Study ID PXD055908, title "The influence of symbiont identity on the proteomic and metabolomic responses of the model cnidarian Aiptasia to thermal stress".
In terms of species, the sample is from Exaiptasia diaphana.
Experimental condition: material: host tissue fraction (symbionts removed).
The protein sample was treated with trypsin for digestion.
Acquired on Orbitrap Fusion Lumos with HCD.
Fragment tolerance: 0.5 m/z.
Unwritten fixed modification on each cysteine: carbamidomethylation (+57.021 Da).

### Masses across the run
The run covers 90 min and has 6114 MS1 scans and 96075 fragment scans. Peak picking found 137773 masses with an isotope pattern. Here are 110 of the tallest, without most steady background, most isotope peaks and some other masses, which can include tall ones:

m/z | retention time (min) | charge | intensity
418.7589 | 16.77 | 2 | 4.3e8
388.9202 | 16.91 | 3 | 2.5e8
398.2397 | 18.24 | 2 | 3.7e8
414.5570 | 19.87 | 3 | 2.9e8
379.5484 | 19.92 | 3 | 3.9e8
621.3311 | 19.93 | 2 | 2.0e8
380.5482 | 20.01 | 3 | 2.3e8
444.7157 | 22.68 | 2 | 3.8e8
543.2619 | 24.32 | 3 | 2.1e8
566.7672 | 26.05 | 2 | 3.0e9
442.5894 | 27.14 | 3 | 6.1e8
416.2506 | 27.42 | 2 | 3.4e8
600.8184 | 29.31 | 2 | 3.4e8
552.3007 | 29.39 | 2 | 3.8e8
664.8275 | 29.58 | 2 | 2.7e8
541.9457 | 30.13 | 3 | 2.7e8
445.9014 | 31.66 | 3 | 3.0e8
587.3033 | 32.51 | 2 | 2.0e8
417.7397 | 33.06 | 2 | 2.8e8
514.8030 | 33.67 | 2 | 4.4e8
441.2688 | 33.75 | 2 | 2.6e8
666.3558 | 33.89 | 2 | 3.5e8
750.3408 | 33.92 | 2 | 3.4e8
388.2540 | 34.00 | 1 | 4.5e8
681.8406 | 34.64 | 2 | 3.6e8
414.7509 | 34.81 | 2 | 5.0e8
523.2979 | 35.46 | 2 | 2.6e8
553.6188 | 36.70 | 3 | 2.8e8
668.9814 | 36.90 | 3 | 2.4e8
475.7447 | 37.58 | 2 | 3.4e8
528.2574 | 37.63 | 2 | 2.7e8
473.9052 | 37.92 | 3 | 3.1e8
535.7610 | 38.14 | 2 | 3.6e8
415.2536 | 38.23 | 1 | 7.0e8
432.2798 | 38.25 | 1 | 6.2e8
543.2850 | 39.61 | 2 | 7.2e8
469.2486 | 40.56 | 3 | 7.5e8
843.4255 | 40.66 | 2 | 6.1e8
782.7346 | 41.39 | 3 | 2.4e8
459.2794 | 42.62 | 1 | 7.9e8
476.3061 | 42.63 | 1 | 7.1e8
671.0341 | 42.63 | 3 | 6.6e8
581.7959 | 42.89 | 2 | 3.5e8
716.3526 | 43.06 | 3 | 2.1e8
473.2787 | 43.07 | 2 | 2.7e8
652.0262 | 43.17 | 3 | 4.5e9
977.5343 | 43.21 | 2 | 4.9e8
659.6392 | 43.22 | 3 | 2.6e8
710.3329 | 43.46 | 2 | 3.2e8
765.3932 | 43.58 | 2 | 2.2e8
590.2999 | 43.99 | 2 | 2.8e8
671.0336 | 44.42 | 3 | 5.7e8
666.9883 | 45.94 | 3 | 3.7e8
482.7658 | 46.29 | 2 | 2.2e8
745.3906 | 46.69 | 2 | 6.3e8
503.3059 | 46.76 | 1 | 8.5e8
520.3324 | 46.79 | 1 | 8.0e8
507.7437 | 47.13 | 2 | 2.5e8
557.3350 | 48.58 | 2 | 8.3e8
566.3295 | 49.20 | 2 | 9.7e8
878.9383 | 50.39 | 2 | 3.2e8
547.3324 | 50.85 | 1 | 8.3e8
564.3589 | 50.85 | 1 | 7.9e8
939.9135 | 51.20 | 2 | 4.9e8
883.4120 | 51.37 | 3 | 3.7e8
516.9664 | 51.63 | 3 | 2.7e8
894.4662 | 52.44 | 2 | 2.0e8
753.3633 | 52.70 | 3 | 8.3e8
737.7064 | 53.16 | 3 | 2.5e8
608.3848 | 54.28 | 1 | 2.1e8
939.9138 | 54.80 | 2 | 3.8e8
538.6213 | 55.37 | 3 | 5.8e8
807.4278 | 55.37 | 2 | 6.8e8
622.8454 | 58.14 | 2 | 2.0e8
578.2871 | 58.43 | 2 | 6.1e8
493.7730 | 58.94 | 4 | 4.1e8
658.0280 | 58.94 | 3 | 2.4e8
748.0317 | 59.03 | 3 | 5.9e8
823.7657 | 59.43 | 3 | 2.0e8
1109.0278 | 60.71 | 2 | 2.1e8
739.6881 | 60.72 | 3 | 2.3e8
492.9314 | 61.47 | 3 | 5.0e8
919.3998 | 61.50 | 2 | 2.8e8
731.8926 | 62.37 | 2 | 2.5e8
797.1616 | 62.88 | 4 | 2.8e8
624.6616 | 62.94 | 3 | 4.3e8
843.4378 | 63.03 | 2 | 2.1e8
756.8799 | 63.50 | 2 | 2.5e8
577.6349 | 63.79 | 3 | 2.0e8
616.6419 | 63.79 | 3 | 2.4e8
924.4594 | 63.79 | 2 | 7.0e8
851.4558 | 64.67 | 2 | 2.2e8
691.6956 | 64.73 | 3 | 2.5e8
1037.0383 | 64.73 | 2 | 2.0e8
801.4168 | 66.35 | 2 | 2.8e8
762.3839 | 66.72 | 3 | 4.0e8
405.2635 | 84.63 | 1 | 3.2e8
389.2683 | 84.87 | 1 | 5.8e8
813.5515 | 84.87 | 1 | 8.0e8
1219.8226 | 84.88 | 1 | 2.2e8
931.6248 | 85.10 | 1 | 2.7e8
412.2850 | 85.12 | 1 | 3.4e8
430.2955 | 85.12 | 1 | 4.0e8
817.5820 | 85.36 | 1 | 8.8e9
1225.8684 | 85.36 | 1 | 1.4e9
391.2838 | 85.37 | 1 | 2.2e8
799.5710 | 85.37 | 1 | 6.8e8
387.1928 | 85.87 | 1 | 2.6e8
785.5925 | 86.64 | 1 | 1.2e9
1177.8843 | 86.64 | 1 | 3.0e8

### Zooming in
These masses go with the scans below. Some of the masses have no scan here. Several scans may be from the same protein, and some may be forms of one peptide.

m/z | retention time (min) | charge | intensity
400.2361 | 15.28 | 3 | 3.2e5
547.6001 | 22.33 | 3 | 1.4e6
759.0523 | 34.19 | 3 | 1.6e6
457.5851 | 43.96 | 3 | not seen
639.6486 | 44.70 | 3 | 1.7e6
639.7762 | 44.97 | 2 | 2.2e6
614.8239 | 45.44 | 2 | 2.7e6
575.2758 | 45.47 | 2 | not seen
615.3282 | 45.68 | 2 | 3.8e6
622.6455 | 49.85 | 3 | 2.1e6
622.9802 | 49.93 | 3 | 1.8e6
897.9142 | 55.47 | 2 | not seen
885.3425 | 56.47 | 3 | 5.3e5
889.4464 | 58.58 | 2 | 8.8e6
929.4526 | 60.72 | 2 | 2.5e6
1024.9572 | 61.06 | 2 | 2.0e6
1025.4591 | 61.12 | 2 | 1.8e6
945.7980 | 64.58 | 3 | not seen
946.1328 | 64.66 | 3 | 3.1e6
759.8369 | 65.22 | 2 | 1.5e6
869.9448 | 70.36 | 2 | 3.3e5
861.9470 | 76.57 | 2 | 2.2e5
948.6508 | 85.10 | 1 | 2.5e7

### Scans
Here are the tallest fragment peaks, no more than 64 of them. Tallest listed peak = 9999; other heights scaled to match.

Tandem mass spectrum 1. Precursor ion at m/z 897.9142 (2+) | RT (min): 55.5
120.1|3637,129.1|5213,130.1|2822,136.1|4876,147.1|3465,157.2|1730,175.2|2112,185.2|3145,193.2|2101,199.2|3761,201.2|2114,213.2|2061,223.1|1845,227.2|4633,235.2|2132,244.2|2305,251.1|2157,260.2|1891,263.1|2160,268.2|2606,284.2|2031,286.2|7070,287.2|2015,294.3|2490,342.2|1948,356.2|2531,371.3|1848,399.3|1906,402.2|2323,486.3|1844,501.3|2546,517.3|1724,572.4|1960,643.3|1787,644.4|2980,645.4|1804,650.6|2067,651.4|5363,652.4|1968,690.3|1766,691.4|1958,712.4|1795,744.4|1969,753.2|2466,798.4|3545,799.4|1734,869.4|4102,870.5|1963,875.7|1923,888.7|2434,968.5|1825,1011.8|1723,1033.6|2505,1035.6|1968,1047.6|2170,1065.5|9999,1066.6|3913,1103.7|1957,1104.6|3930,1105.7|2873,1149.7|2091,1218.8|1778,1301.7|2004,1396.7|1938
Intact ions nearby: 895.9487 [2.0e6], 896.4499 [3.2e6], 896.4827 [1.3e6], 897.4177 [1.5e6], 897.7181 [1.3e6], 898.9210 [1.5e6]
Best match: GDLLSDEPVAFGCTDAK
Probability correct: 99%
Protein: Phospholipase B-like (A0A913XGP7)
Ions assigned:
Imm-F: 120.1
y1-H2O: 129.1
y1: 147.1
y2-NH3: 201.2
b3-H2O: 268.2
b3: 286.2
a4: 371.3
b4: 399.3
b5: 486.3
y6: 651.4
y6 13C: 652.4
b7-H2O: 712.4
y7: 798.4
y7 13C: 799.4
y8: 869.4
y8 13C: 870.5
y9: 968.5
y10: 1065.5
y10 13C: 1066.6
y13: 1396.7

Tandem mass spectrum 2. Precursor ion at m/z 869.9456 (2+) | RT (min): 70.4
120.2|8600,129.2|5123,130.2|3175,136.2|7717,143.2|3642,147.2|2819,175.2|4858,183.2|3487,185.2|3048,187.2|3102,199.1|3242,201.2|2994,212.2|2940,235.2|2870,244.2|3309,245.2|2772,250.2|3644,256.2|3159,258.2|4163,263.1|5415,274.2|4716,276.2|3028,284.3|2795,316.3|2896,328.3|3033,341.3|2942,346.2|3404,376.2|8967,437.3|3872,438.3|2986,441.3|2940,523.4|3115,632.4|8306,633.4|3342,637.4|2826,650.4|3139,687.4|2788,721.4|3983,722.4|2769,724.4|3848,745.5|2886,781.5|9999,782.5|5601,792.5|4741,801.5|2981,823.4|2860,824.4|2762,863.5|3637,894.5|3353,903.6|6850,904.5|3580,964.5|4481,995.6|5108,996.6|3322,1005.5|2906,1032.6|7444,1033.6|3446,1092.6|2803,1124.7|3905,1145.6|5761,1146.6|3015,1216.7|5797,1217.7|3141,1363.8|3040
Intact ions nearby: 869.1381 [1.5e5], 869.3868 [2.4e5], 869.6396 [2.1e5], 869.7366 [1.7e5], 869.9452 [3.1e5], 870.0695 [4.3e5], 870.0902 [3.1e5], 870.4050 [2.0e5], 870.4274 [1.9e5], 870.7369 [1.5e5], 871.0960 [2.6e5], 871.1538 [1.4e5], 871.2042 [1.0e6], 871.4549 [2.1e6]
Best match: M[+15.9949]DLFALEGTIPVNFR
Probability correct: 99%
Protein: Tumor susceptibility protein 101 (A0A913XNU2)
Ions assigned:
Imm-F: 120.2
y1: 175.2
a2: 235.2
b2: 263.1
b3: 376.2
b4: 523.4
y5: 632.4
y5 13C: 633.4
y6: 745.5
y8: 903.6
y8 13C: 904.5
y9: 1032.6
y9 13C: 1033.6
y10: 1145.6
y10 13C: 1146.6
y11: 1216.7
y11 13C: 1217.7
y12: 1363.8

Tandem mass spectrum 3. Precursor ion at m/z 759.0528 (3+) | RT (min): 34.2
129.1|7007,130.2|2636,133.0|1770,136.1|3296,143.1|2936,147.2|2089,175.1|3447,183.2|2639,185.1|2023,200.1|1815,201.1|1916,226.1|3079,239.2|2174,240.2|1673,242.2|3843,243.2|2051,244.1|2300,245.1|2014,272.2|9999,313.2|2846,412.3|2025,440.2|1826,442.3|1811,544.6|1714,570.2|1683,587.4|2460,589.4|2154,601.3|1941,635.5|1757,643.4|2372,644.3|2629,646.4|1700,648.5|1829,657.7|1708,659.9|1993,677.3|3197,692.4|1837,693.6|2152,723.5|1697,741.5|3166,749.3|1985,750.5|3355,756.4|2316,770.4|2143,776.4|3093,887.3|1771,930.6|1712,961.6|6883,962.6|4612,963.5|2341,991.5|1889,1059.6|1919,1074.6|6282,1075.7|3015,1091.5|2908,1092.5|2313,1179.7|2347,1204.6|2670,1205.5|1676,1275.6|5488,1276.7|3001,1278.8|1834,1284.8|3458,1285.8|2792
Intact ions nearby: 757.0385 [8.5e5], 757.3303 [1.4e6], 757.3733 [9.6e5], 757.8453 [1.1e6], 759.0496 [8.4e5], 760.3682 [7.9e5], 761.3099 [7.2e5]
Best match: KGTCAACNKPIIGQVCTALGR
Probability correct: 98%
Protein: LIM zinc-binding domain-containing protein (A0A913XJM9)
Ions assigned:
y1: 175.1
b6: 589.4
b11 2+: 601.3
y6: 677.3
b14-H2O 2+: 741.5
b7: 749.3
b14 2+: 750.5
y7: 776.4
b17 2+: 930.6
y9: 961.6
y9 13C: 962.6
b9: 991.5
y10: 1074.6
y10 13C: 1075.7
y12: 1284.8
y12 13C: 1285.8

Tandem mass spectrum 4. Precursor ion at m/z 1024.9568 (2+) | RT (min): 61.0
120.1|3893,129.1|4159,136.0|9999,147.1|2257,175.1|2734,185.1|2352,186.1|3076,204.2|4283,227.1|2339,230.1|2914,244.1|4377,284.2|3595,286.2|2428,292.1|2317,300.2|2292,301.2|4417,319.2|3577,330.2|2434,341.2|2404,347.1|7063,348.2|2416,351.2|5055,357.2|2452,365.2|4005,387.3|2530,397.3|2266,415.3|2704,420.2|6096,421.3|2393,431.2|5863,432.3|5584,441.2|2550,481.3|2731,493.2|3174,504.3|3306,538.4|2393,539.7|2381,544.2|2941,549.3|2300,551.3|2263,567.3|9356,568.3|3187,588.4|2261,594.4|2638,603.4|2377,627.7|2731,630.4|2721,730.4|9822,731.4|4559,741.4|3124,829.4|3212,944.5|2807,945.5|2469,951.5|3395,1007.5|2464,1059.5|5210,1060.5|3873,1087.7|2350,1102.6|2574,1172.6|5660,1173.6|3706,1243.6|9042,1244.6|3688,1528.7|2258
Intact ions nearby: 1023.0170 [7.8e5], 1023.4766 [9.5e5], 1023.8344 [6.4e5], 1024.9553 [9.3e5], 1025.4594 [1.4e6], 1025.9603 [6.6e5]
Best match: GDGYQGDIAIDDVYFTDGK
Probability correct: 99%
Protein: Metalloendopeptidase (A0A913X9E2)
Ions assigned:
Imm-F: 120.1
y1-H2O: 129.1
Imm-Y: 136.0
y1: 147.1
y2-H2O: 186.1
y2: 204.2
b3: 230.1
y3-H2O: 301.2
y3: 319.2
a4: 365.2
y4: 420.2
y4 13C: 421.3
a5: 493.2
b5-NH3: 504.3
y5-H2O: 549.3
y5: 567.3
y5 13C: 568.3
y6: 730.4
y6 13C: 731.4
y7: 829.4
y8: 944.5
y9: 1059.5
y9 13C: 1060.5
y10: 1172.6
y10 13C: 1173.6
y11: 1243.6
y11 13C: 1244.6
y14: 1528.7

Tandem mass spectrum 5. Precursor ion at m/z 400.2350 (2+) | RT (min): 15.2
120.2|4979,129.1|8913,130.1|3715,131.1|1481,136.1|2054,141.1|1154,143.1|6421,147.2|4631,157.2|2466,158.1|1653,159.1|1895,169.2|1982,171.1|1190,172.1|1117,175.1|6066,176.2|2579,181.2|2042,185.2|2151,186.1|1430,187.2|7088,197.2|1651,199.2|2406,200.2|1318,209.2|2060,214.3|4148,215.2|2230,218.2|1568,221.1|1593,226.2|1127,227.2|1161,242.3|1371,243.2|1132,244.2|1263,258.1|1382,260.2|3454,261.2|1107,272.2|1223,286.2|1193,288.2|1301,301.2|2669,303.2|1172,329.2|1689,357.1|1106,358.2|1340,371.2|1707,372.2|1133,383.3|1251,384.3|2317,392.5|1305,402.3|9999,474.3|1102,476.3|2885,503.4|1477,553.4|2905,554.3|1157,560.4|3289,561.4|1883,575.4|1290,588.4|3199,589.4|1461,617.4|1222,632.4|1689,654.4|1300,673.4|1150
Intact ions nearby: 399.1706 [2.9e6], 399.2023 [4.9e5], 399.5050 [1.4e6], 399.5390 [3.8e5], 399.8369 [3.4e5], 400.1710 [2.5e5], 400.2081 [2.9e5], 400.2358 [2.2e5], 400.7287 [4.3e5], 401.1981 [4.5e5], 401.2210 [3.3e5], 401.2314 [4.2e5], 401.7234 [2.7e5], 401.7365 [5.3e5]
Best match: not identified

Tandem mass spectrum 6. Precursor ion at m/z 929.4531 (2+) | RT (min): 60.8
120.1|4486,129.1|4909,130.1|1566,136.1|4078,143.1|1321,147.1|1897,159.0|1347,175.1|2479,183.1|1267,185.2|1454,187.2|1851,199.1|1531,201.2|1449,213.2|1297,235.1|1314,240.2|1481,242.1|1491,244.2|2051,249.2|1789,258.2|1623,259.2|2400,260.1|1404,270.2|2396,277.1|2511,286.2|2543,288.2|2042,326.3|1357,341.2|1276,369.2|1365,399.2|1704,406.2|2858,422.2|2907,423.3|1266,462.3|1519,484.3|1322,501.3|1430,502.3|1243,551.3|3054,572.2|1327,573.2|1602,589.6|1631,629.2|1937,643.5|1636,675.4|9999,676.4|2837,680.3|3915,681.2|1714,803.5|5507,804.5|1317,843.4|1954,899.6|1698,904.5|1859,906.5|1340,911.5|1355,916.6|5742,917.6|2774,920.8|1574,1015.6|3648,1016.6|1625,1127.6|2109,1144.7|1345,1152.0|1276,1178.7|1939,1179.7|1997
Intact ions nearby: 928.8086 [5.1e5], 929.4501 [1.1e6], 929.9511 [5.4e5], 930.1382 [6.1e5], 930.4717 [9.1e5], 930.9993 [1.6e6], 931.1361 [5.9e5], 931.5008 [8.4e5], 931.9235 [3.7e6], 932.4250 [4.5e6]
Best match: [-17.0265]-QYFEEYVLKPATSGSR
Probability correct: 99%
Protein: AAA+ ATPase domain-containing protein (A0A913Y9F2)
Ions assigned:
Imm-F: 120.1
Imm-Y: 136.1
y1: 175.1
y2-H2O: 244.2
b2-NH3: 258.2
y4: 406.2
b3: 422.2
b4: 551.3
y7: 675.4
y7 13C: 676.4
b5: 680.3
b5 13C: 681.2
y8: 803.5
y8 13C: 804.5
b6: 843.4
y9-NH3: 899.6
y9: 916.6
y9 13C: 917.6
precursor-H2O 2+: 920.8
y10: 1015.6
y10 13C: 1016.6
y11: 1178.7

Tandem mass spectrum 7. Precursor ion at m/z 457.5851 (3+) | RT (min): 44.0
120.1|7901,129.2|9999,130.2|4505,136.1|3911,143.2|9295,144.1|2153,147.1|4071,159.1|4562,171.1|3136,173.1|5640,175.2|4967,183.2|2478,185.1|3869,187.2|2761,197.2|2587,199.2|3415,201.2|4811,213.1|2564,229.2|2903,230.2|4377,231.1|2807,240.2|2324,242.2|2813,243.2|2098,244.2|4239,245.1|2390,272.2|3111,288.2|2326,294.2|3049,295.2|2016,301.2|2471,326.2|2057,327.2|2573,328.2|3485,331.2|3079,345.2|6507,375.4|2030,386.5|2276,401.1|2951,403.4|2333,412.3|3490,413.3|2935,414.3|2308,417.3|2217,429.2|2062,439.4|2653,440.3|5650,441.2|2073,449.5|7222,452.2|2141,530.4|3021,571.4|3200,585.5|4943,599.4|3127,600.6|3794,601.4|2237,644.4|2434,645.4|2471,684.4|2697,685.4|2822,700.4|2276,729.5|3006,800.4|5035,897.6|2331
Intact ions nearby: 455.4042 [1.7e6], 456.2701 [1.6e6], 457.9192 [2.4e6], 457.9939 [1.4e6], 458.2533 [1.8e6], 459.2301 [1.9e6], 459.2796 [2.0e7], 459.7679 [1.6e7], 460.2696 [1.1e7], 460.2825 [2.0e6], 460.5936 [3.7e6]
Best match: GLTSDPTKLWPR
Probability correct: 99%
Protein: Metalloendopeptidase (A0A913X9E2)
Ions assigned:
a2: 143.2
Imm-W: 159.1
b2: 171.1
y1: 175.2
a3: 244.2
y2 or b3: 272.2
y3-H2O: 440.3
y7 2+: 449.5
y4: 571.4
y10 2+: 600.6
b8 or y6: 800.4
y7: 897.6

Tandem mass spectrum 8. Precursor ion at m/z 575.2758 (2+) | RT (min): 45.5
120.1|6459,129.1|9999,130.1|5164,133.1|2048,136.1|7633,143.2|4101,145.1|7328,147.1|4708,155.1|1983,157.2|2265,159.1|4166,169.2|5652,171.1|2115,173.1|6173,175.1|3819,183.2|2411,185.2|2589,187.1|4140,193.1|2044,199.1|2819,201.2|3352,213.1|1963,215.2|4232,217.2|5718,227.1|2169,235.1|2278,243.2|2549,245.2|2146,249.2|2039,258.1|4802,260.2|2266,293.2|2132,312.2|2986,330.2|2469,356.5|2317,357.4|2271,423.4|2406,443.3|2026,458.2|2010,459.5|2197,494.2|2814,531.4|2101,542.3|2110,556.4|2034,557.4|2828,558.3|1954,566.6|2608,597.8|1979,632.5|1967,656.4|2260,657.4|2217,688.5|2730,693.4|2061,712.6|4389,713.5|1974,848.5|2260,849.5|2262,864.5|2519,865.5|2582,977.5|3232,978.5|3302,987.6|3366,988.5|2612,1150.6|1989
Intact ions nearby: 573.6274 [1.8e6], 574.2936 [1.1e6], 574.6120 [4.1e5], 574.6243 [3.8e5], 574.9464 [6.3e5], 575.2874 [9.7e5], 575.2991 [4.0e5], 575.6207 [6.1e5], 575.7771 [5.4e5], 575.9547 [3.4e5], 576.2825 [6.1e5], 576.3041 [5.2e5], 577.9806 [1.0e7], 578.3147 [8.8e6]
Best match: TAEDYFYLK
Probability correct: 99%
Protein: Unconventional myosin-VI (A0A913X8S3)
Ions assigned:
Imm-F: 120.1
y1-H2O: 129.1
Imm-Y: 136.1
a2: 145.1
y1: 147.1
b2-H2O: 155.1
b2: 173.1
y2-NH3: 243.2
y2: 260.2
y3: 423.4
precursor-H2O 2+: 566.6
y6: 848.5
y7: 977.5

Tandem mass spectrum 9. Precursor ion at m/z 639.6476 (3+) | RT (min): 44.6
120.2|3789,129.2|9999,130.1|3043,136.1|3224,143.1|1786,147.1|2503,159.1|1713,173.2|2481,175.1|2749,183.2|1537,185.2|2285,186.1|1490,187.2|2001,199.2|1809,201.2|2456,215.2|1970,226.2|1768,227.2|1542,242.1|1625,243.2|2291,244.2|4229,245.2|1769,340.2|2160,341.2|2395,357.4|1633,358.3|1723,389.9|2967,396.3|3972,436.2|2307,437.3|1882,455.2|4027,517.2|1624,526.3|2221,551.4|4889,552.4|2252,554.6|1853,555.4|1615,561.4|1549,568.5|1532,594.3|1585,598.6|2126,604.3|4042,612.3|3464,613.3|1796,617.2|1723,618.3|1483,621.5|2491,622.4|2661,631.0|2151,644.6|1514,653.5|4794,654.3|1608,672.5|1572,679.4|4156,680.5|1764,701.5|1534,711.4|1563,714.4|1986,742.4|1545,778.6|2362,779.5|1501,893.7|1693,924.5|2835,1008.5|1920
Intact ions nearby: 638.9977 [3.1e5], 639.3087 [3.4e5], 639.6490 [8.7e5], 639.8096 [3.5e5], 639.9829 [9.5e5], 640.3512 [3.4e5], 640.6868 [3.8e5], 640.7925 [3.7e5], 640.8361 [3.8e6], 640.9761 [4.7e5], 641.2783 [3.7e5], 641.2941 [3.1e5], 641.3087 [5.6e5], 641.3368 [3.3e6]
Best match: [-17.0265]-QGSIKDPSLDDVKDFNR
Probability correct: 99%
Protein: Unconventional myosin-VI (A0A913X8S3)
Ions assigned:
Imm-F: 120.2
y1: 175.1
y5 2+: 340.2
a4: 341.2
y6 2+ or b8-H2O 2+: 389.9
y3: 436.2
b9 2+: 455.2
y4: 551.4
y4 13C: 552.4
y9 2+ or b11-H2O 2+: 561.4
b6-H2O: 594.3
b6: 612.3
b6 13C: 613.3
y11 2+: 653.5
y5: 679.4
y5 13C: 680.5
y6: 778.6
y6 13C: 779.5
y8: 1008.5

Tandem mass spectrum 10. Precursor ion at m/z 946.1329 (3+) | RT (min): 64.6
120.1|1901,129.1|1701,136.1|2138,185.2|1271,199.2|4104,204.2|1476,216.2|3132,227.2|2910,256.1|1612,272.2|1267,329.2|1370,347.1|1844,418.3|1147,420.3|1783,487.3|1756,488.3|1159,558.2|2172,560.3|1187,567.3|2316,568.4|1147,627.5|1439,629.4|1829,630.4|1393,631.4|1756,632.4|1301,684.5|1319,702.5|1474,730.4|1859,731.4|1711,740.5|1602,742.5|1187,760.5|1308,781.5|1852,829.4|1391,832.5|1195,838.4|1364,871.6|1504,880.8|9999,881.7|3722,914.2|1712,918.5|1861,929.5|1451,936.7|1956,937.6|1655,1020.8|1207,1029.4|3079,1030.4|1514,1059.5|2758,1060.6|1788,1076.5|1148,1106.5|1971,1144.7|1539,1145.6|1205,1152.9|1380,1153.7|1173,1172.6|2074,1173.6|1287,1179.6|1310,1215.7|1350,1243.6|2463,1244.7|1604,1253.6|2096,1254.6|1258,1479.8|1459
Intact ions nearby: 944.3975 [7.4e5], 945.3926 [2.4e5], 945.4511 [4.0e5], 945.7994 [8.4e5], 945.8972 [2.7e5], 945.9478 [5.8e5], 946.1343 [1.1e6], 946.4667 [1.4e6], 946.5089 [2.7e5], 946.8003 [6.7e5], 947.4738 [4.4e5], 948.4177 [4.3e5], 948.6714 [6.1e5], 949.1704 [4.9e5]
Best match: ILFTGVRGDGYQGDIAIDDVYFTDGK selected as M+1
Probability correct: 99%
Protein: Metalloendopeptidase (A0A913X9E2)
Ions assigned:
Imm-F: 120.1
Imm-Y: 136.1
a2: 199.2
y2: 204.2
b2: 227.2
y4: 420.3
y5: 567.3
y5 13C: 568.4
b6: 631.4
y6: 730.4
b14 2+: 740.5
y7: 829.4
b16 2+: 832.5
y9: 1059.5
y9 13C: 1060.6
y21 2+: 1152.9
y10: 1172.6
y10 13C: 1173.6
b11: 1179.6
y11: 1243.6
y11 13C: 1244.7
b14: 1479.8

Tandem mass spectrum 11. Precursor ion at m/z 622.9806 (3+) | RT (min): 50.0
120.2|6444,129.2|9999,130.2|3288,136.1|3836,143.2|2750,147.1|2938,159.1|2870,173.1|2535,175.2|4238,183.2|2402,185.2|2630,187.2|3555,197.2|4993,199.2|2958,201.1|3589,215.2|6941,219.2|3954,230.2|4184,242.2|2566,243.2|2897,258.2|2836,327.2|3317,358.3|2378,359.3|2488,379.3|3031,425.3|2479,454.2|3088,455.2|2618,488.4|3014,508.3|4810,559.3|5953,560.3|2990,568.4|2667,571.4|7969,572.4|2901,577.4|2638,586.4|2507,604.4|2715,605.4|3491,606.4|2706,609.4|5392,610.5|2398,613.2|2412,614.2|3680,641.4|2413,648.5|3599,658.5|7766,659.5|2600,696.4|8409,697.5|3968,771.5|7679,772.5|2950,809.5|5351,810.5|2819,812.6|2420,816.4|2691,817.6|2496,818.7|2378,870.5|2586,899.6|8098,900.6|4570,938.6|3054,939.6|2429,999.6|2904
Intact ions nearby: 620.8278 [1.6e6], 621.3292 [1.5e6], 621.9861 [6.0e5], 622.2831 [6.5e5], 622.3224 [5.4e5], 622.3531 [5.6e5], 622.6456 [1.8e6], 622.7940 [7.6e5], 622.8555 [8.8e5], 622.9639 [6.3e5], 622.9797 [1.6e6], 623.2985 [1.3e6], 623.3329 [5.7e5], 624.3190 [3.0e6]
Best match: ELNDVEDLEISPIHSR selected as M+1
Probability correct: 99%
Protein: E3 ubiquitin-protein ligase TRIM71-like (A0A913XI56)
Ions assigned:
y1: 175.2
a2: 215.2
b2: 243.2
b4-H2O: 454.2
b5: 571.4
b5 13C: 572.4
y5: 609.4
y5 13C: 610.5
y11 2+: 648.5
y6: 696.4
y6 13C: 697.5
y7: 809.5
y7 13C: 810.5
y14 2+: 812.6
y8: 938.6

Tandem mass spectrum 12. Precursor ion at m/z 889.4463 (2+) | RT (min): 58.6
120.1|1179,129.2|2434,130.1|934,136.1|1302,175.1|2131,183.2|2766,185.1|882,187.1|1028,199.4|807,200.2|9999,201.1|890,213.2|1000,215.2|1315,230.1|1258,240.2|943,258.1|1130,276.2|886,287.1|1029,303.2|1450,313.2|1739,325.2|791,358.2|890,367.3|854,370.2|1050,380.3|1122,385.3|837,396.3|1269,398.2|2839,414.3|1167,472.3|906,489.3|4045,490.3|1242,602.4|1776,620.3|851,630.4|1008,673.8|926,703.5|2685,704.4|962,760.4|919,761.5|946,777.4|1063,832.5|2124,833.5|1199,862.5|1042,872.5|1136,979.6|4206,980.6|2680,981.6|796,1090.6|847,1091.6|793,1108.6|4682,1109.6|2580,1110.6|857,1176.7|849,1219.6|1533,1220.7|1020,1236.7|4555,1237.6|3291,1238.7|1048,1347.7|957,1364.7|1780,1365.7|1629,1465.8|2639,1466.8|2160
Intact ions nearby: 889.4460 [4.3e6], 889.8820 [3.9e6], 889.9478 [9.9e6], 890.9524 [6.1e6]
Best match: AQITQQEFETIWQR
Probability correct: 99%
Protein: Unconventional myosin-VI (A0A913X8S3)
Ions assigned:
Imm-F: 120.1
y1: 175.1
b2-NH3: 183.2
b2: 200.2
y2: 303.2
b3: 313.2
b4-H2O: 396.3
b4: 414.3
y3-NH3: 472.3
y3: 489.3
y3 13C: 490.3
y4: 602.4
y5: 703.5
y5 13C: 704.4
y6: 832.5
y6 13C: 833.5
y7: 979.6
y7 13C: 980.6
y8-H2O: 1090.6
y8: 1108.6
y8 13C: 1109.6
b10: 1176.7
y9-NH3: 1219.6
y9-NH3 13C: 1220.7
y9: 1236.7
y9 13C: 1237.6
y10: 1364.7
y10 13C: 1365.7
y11: 1465.8
y11 13C: 1466.8

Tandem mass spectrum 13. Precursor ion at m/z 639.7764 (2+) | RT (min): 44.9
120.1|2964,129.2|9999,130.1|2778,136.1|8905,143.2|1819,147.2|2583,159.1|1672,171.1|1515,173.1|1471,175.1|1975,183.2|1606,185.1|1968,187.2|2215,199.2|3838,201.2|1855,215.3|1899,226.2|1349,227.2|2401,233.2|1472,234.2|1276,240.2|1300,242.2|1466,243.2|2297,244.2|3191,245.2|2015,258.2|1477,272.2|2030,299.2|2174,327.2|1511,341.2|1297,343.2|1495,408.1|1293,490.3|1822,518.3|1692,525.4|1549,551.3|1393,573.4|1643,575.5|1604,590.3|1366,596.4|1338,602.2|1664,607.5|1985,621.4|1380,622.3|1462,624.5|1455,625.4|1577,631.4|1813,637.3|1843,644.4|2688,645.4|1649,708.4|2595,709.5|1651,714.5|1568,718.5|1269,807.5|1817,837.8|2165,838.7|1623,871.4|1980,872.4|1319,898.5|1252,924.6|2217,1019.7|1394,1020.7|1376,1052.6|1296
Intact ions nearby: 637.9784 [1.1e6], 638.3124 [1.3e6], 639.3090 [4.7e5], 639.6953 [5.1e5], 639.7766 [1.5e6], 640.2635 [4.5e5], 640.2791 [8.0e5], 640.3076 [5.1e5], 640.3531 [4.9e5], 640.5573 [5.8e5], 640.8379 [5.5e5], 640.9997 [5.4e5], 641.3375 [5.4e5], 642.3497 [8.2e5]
Best match: EDYYAM[+15.9949]FAPR
Probability correct: 99%
Protein: LIM zinc-binding domain-containing protein (A0A913XJM9)
Ions assigned:
Imm-F: 120.1
Imm-Y: 136.1
y1: 175.1
b2-H2O: 227.2
y2: 272.2
y3: 343.2
b3: 408.1
y4: 490.3
y9 2+: 575.5
y5: 637.3
y6: 708.4
y7: 871.4
y7 13C: 872.4

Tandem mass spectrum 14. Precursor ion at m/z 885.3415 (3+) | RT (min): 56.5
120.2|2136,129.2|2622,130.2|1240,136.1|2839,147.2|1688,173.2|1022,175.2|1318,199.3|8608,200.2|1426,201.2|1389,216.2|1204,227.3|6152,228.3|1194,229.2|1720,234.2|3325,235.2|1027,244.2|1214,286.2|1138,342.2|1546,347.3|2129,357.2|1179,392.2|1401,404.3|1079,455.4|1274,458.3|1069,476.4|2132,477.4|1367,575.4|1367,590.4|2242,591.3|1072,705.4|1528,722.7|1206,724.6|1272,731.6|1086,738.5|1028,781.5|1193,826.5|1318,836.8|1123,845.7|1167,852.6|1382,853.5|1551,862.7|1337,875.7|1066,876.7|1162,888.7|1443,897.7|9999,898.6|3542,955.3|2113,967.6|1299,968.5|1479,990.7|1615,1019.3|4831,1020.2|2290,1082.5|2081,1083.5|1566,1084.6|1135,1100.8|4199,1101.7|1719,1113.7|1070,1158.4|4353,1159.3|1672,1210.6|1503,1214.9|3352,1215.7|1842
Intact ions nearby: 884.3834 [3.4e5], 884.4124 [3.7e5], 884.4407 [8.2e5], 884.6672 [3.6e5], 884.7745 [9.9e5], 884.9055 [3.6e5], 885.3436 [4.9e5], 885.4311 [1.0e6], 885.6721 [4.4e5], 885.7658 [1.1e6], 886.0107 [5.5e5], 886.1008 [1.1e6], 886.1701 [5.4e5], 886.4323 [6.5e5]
Best match: TAGDSCGTCGFTNDGADDFDWTQR
Probability correct: 90%
Protein: Metalloendopeptidase (A0A913X9E2)
Ions assigned:
Imm-F: 120.2
b2: 173.2
y1: 175.2
y2-NH3: 286.2
y3: 404.3
y4: 590.4
y4 13C: 591.3
y5: 705.4
b14 2+: 722.7
y6: 852.6
y7: 967.6
y8: 1082.5
y8 13C: 1083.5
y10: 1210.6

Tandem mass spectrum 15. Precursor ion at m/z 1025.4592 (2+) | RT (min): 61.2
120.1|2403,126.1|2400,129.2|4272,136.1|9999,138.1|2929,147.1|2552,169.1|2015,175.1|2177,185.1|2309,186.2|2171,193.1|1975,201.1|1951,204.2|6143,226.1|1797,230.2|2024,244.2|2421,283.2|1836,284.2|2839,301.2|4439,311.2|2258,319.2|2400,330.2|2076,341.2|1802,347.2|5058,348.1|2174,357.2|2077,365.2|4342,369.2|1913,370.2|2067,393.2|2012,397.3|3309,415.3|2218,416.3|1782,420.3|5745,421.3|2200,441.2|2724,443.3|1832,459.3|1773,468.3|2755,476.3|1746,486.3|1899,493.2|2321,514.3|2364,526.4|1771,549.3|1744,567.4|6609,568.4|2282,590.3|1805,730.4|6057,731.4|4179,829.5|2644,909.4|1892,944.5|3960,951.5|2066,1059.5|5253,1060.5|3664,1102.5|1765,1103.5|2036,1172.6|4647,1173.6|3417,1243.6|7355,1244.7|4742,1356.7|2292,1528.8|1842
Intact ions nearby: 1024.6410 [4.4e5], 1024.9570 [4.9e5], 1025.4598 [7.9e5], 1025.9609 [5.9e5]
Best match: GDGYQGDIAIDDVYFTDGK selected as M+1
Probability correct: 99%
Protein: Metalloendopeptidase (A0A913X9E2)
Ions assigned:
Imm-F: 120.1
y1-H2O: 129.2
Imm-Y: 136.1
y1: 147.1
y2: 204.2
b3: 230.2
y3-H2O: 301.2
y3: 319.2
a4: 365.2
b4: 393.2
y4: 420.3
y4 13C: 421.3
a5: 493.2
y5-H2O: 549.3
y5: 567.4
y5 13C: 568.4
y6: 730.4
y7: 829.5
y8: 944.5
y9: 1059.5
y9 13C: 1060.5
y10: 1172.6
y10 13C: 1173.6
y11: 1243.6
y11 13C: 1244.7
y12: 1356.7
y14: 1528.8

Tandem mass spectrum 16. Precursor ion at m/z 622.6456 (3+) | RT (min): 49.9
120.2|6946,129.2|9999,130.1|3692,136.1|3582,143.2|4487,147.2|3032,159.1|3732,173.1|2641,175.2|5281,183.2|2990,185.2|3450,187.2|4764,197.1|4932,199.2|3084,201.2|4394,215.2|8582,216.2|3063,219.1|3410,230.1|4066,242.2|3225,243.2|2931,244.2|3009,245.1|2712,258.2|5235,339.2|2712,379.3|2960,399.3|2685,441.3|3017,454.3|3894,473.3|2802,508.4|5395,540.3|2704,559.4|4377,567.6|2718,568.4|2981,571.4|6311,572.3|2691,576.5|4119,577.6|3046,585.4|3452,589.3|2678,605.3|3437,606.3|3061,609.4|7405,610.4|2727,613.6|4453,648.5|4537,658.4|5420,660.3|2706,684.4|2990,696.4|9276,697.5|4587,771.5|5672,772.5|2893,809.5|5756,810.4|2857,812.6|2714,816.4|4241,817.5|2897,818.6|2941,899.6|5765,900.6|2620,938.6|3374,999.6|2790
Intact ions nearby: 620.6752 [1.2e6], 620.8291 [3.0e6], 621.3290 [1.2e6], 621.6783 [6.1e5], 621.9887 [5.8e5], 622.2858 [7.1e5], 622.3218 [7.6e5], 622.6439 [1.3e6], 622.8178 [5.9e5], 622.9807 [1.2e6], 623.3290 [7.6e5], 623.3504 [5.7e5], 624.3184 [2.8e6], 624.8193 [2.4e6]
Best match: ELNDVEDLEISPIHSR
Probability correct: 99%
Protein: E3 ubiquitin-protein ligase TRIM71-like (A0A913XI56)
Ions assigned:
y1: 175.2
a2: 215.2
b3-H2O: 339.2
y3: 399.3
b4-H2O: 454.3
b5: 571.4
b5 13C: 572.3
y5: 609.4
y5 13C: 610.4
y11 2+: 648.5
y6: 696.4
y6 13C: 697.5
y7: 809.5
y7 13C: 810.4
y14 2+: 812.6
y8: 938.6

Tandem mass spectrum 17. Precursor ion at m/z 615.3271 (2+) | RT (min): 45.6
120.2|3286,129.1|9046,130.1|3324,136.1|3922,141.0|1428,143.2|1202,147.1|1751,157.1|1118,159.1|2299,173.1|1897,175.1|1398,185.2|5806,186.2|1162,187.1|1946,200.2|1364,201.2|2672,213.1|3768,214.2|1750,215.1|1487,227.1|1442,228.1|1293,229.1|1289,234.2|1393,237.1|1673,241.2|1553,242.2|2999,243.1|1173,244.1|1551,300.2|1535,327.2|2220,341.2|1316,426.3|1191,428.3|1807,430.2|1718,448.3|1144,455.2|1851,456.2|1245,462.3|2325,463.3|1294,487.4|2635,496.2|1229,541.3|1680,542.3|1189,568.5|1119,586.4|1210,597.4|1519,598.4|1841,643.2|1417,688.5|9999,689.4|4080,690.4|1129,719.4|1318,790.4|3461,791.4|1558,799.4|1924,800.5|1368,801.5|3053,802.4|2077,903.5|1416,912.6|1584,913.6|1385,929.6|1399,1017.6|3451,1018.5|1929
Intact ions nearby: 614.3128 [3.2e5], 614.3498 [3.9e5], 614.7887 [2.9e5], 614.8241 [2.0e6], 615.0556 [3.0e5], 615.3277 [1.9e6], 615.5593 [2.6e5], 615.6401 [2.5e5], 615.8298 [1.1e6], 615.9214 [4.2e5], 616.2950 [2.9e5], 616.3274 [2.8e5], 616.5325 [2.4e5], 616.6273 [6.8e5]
Best match: ADIQLPEIDSK selected as M+1
Probability correct: 99%
Protein: Metalloendopeptidase (A0A913X9E2)
Ions assigned:
y1-H2O: 129.1
y1: 147.1
a2: 159.1
b2: 187.1
y2: 234.2
b3: 300.2
b4: 428.3
y4: 462.3
b5: 541.3
y6: 688.5
y6 13C: 689.4
y7: 801.5
y8: 929.6

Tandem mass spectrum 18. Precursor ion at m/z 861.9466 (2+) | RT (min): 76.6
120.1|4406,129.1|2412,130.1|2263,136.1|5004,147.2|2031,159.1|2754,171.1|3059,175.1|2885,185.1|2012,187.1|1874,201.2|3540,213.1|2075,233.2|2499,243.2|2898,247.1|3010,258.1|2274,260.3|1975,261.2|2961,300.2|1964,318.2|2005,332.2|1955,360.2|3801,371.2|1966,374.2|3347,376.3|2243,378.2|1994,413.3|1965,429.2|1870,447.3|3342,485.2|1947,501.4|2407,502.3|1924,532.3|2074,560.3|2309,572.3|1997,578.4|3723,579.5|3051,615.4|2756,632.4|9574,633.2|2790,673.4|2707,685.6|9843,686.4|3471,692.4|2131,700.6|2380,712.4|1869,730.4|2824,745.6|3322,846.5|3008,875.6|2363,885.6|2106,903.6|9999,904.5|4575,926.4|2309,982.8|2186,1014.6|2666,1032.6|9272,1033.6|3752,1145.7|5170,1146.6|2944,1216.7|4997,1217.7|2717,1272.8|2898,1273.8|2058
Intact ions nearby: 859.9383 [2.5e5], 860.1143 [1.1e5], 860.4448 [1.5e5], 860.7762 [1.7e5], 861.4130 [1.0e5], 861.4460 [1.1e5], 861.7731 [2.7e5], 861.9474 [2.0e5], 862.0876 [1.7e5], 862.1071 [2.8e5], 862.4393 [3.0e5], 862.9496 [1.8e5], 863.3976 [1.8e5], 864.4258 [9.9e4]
Compared with scan 2, this peptide measures about 16.00 Da lighter. Recurring here: that scan's y1, y5, y6, y8, y9, y10 and y11. Moved by the same mass: that scan's b2 to 247.1, b3 to 360.2.
Best match: MDLFALEGTIPVNFR
Probability correct: 99%
Protein: Tumor susceptibility protein 101 (A0A913XNU2)
Ions assigned:
Imm-F: 120.1
y1: 175.1
b2: 247.1
a3: 332.2
b3: 360.2
b5-H2O: 560.3
b5: 578.4
y5-NH3: 615.4
y5: 632.4
y5 13C: 633.2
b6-H2O: 673.4
y6: 745.6
y7: 846.5
y8-H2O: 885.6
y8: 903.6
y8 13C: 904.5
y9-H2O: 1014.6
y9: 1032.6
y9 13C: 1033.6
y10: 1145.7
y10 13C: 1146.6
y11: 1216.7
y11 13C: 1217.7

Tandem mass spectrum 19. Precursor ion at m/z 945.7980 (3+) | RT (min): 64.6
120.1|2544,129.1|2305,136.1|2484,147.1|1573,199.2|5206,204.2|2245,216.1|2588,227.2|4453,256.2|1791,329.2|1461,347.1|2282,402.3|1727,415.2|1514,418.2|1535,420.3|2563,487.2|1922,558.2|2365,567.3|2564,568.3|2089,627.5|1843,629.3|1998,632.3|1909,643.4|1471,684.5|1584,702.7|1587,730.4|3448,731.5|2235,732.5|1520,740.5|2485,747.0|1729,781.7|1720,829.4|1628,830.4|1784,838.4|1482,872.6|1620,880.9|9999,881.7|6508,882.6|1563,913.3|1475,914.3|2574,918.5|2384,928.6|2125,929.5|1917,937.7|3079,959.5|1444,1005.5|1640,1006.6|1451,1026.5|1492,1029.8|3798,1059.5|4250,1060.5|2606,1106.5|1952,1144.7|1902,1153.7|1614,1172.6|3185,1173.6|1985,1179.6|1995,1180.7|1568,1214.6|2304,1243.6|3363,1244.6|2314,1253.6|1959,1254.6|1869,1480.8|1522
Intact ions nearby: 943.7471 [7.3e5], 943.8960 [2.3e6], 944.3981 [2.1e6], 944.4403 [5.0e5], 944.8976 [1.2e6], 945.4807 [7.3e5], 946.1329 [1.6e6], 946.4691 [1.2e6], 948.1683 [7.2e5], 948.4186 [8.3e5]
Against scan 4, the neutral mass is about 786.47 Da heavier. Recurring here: scan 4's y1, y2, y4, y5, y6, y9, y10 and y11.
Best match: ILFTGVRGDGYQGDIAIDDVYFTDGK
Probability correct: 99%
Protein: Metalloendopeptidase (A0A913X9E2)
Ions assigned:
Imm-F: 120.1
y1-H2O: 129.1
Imm-Y: 136.1
y1: 147.1
a2: 199.2
y2: 204.2
b2: 227.2
y4-H2O: 402.3
y7 2+: 415.2
y4: 420.3
y5: 567.3
y6: 730.4
b14 2+: 740.5
b18-H2O 2+: 937.7
b9: 959.5
y9: 1059.5
y9 13C: 1060.5
y10: 1172.6
y10 13C: 1173.6
b11: 1179.6
b11 13C: 1180.7
y11: 1243.6
y11 13C: 1244.6

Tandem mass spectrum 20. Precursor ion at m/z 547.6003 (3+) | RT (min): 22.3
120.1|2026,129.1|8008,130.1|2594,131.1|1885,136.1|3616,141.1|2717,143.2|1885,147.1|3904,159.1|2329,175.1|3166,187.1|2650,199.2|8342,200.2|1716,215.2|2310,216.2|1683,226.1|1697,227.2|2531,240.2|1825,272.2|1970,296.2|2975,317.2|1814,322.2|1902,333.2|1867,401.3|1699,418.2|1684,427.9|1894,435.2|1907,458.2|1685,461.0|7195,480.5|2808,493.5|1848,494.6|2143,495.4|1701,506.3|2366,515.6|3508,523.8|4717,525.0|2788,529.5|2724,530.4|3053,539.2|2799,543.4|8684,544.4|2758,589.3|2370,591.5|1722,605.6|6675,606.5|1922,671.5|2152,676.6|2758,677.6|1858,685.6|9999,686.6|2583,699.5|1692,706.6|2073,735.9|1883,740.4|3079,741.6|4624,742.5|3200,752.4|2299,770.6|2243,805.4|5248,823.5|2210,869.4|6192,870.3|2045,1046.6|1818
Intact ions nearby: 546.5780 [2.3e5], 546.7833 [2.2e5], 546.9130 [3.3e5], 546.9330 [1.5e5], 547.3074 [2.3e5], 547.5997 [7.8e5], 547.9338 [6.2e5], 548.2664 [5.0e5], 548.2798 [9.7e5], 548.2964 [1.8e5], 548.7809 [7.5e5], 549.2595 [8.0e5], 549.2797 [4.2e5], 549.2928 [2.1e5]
Best match: GTLCYSCQKPITGR
Probability correct: 99%
Protein: LIM zinc-binding domain-containing protein (A0A913XJM9)
Ions assigned:
Imm-Y: 136.1
b2-H2O: 141.1
b2: 159.1
y1: 175.1
b3: 272.2
y3: 333.2
y8 2+: 480.5
y9 2+: 523.8
y5: 543.4
y5 13C: 544.4
b10-H2O 2+: 589.3
y10 2+: 605.6
y6: 671.5
y11 2+: 685.6
y12 2+: 741.6
y9: 1046.6

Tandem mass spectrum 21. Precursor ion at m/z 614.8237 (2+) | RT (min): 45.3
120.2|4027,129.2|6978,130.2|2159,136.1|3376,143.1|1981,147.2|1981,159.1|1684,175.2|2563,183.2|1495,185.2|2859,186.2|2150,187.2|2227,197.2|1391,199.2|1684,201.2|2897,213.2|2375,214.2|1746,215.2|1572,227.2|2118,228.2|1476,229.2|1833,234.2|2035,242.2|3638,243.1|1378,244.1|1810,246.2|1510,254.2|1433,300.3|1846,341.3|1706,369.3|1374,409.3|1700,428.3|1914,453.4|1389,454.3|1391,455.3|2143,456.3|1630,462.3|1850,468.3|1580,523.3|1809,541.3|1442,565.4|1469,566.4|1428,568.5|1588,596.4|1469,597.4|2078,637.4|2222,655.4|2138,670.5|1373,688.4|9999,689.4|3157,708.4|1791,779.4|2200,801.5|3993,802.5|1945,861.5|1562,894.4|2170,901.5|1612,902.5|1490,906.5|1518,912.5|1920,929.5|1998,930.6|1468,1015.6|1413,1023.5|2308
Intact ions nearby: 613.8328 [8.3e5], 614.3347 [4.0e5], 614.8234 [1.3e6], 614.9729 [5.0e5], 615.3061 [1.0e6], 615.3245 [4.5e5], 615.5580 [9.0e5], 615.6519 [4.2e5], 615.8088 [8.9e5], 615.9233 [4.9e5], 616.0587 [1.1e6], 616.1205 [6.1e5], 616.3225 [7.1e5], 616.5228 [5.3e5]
Best match: ADIQLPEIDSK
Probability correct: 95%
Protein: Metalloendopeptidase (A0A913X9E2)
Ions assigned:
y1-H2O: 129.2
y1: 147.2
a2: 159.1
b2: 187.2
y2: 234.2
b3: 300.3
b4: 428.3
y4: 462.3
b5-H2O: 523.3
b5: 541.3
y6: 688.4
y6 13C: 689.4
y7: 801.5
y7 13C: 802.5
y8: 929.5
y8 13C: 930.6

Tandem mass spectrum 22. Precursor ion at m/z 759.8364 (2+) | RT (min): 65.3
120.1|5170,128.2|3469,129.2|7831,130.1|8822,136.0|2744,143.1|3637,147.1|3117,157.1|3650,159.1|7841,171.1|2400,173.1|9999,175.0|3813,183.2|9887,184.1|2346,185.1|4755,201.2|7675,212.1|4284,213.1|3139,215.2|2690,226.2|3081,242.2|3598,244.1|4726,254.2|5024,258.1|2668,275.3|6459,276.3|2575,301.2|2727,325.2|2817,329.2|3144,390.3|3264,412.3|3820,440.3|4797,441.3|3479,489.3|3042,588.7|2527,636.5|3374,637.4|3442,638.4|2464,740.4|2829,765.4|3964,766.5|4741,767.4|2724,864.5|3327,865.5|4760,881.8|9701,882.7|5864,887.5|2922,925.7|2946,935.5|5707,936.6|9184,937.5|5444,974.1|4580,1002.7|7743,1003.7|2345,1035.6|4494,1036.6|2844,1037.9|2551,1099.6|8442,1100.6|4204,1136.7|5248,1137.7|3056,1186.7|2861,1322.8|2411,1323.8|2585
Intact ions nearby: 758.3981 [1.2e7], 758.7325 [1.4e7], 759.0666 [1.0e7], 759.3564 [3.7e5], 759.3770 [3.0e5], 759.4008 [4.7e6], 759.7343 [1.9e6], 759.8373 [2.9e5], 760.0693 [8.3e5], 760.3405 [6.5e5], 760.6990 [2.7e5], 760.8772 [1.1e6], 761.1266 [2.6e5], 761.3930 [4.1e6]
Best match: GDCSPDFFTVFAR
Probability correct: 90%
Protein: Uncharacterized protein (A0A913YF59)
Ions assigned:
Imm-F: 120.1
y1-H2O: 157.1
b2: 173.1
y1: 175.0
y6: 740.4
y7: 887.5
y8: 1002.7
y8 13C: 1003.7
y9: 1099.6
y9 13C: 1100.6
y10: 1186.7

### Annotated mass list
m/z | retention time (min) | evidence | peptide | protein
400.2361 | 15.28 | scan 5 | not assigned | -
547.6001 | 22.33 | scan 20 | GTLCYSCQKPITGR | LIM zinc-binding domain-containing protein (A0A913XJM9)
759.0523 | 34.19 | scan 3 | KGTCAACNKPIIGQVCTALGR | LIM zinc-binding domain-containing protein (A0A913XJM9)
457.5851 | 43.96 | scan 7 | GLTSDPTKLWPR | Metalloendopeptidase (A0A913X9E2)
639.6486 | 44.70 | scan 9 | [-17.0265]-QGSIKDPSLDDVKDFNR | Unconventional myosin-VI (A0A913X8S3)
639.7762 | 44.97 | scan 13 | EDYYAM[+15.9949]FAPR | LIM zinc-binding domain-containing protein (A0A913XJM9)
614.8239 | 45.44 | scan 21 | ADIQLPEIDSK | Metalloendopeptidase (A0A913X9E2)
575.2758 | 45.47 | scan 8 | TAEDYFYLK | Unconventional myosin-VI (A0A913X8S3)
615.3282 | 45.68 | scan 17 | ADIQLPEIDSK selected as M+1 | Metalloendopeptidase (A0A913X9E2)
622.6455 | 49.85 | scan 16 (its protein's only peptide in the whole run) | ELNDVEDLEISPIHSR | E3 ubiquitin-protein ligase TRIM71-like (A0A913XI56) (rests on one peptide)
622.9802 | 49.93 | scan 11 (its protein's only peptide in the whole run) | ELNDVEDLEISPIHSR selected as M+1 | E3 ubiquitin-protein ligase TRIM71-like (A0A913XI56) (rests on one peptide)
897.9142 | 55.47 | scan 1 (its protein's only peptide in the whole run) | GDLLSDEPVAFGCTDAK | Phospholipase B-like (A0A913XGP7) (rests on one peptide)
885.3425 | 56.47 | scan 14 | TAGDSCGTCGFTNDGADDFDWTQR | Metalloendopeptidase (A0A913X9E2)
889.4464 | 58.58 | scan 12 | AQITQQEFETIWQR | Unconventional myosin-VI (A0A913X8S3)
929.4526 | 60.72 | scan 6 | [-17.0265]-QYFEEYVLKPATSGSR | AAA+ ATPase domain-containing protein (A0A913Y9F2)
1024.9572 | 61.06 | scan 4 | GDGYQGDIAIDDVYFTDGK | Metalloendopeptidase (A0A913X9E2)
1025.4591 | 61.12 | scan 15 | GDGYQGDIAIDDVYFTDGK selected as M+1 | Metalloendopeptidase (A0A913X9E2)
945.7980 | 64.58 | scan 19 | ILFTGVRGDGYQGDIAIDDVYFTDGK | Metalloendopeptidase (A0A913X9E2)
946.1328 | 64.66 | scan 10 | ILFTGVRGDGYQGDIAIDDVYFTDGK selected as M+1 | Metalloendopeptidase (A0A913X9E2)
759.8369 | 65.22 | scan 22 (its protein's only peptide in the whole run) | GDCSPDFFTVFAR | Uncharacterized protein (A0A913YF59) (rests on one peptide)
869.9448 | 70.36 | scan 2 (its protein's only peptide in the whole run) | M[+15.9949]DLFALEGTIPVNFR | Tumor susceptibility protein 101 (A0A913XNU2) (rests on one peptide)
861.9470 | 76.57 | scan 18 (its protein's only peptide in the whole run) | MDLFALEGTIPVNFR | Tumor susceptibility protein 101 (A0A913XNU2) (rests on one peptide)
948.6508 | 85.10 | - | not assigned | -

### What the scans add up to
- Scans 3, 13 and 20: 3 peptides of LIM zinc-binding domain-containing protein (A0A913XJM9). These scans cover residues 281-301, 392-401 and 458-471 of its 517 residues.
- Scans 4, 7, 10, 14, 15, 17, 19 and 21: 5 peptides of Metalloendopeptidase (A0A913X9E2). These scans cover residues 57-68, 279-302, 403-413 and 416-441 of its 446 residues.
- Scans 8, 9 and 12: 3 peptides of Unconventional myosin-VI (A0A913X8S3). These scans cover residues 223-248 and 1157-1170 of its 1187 residues.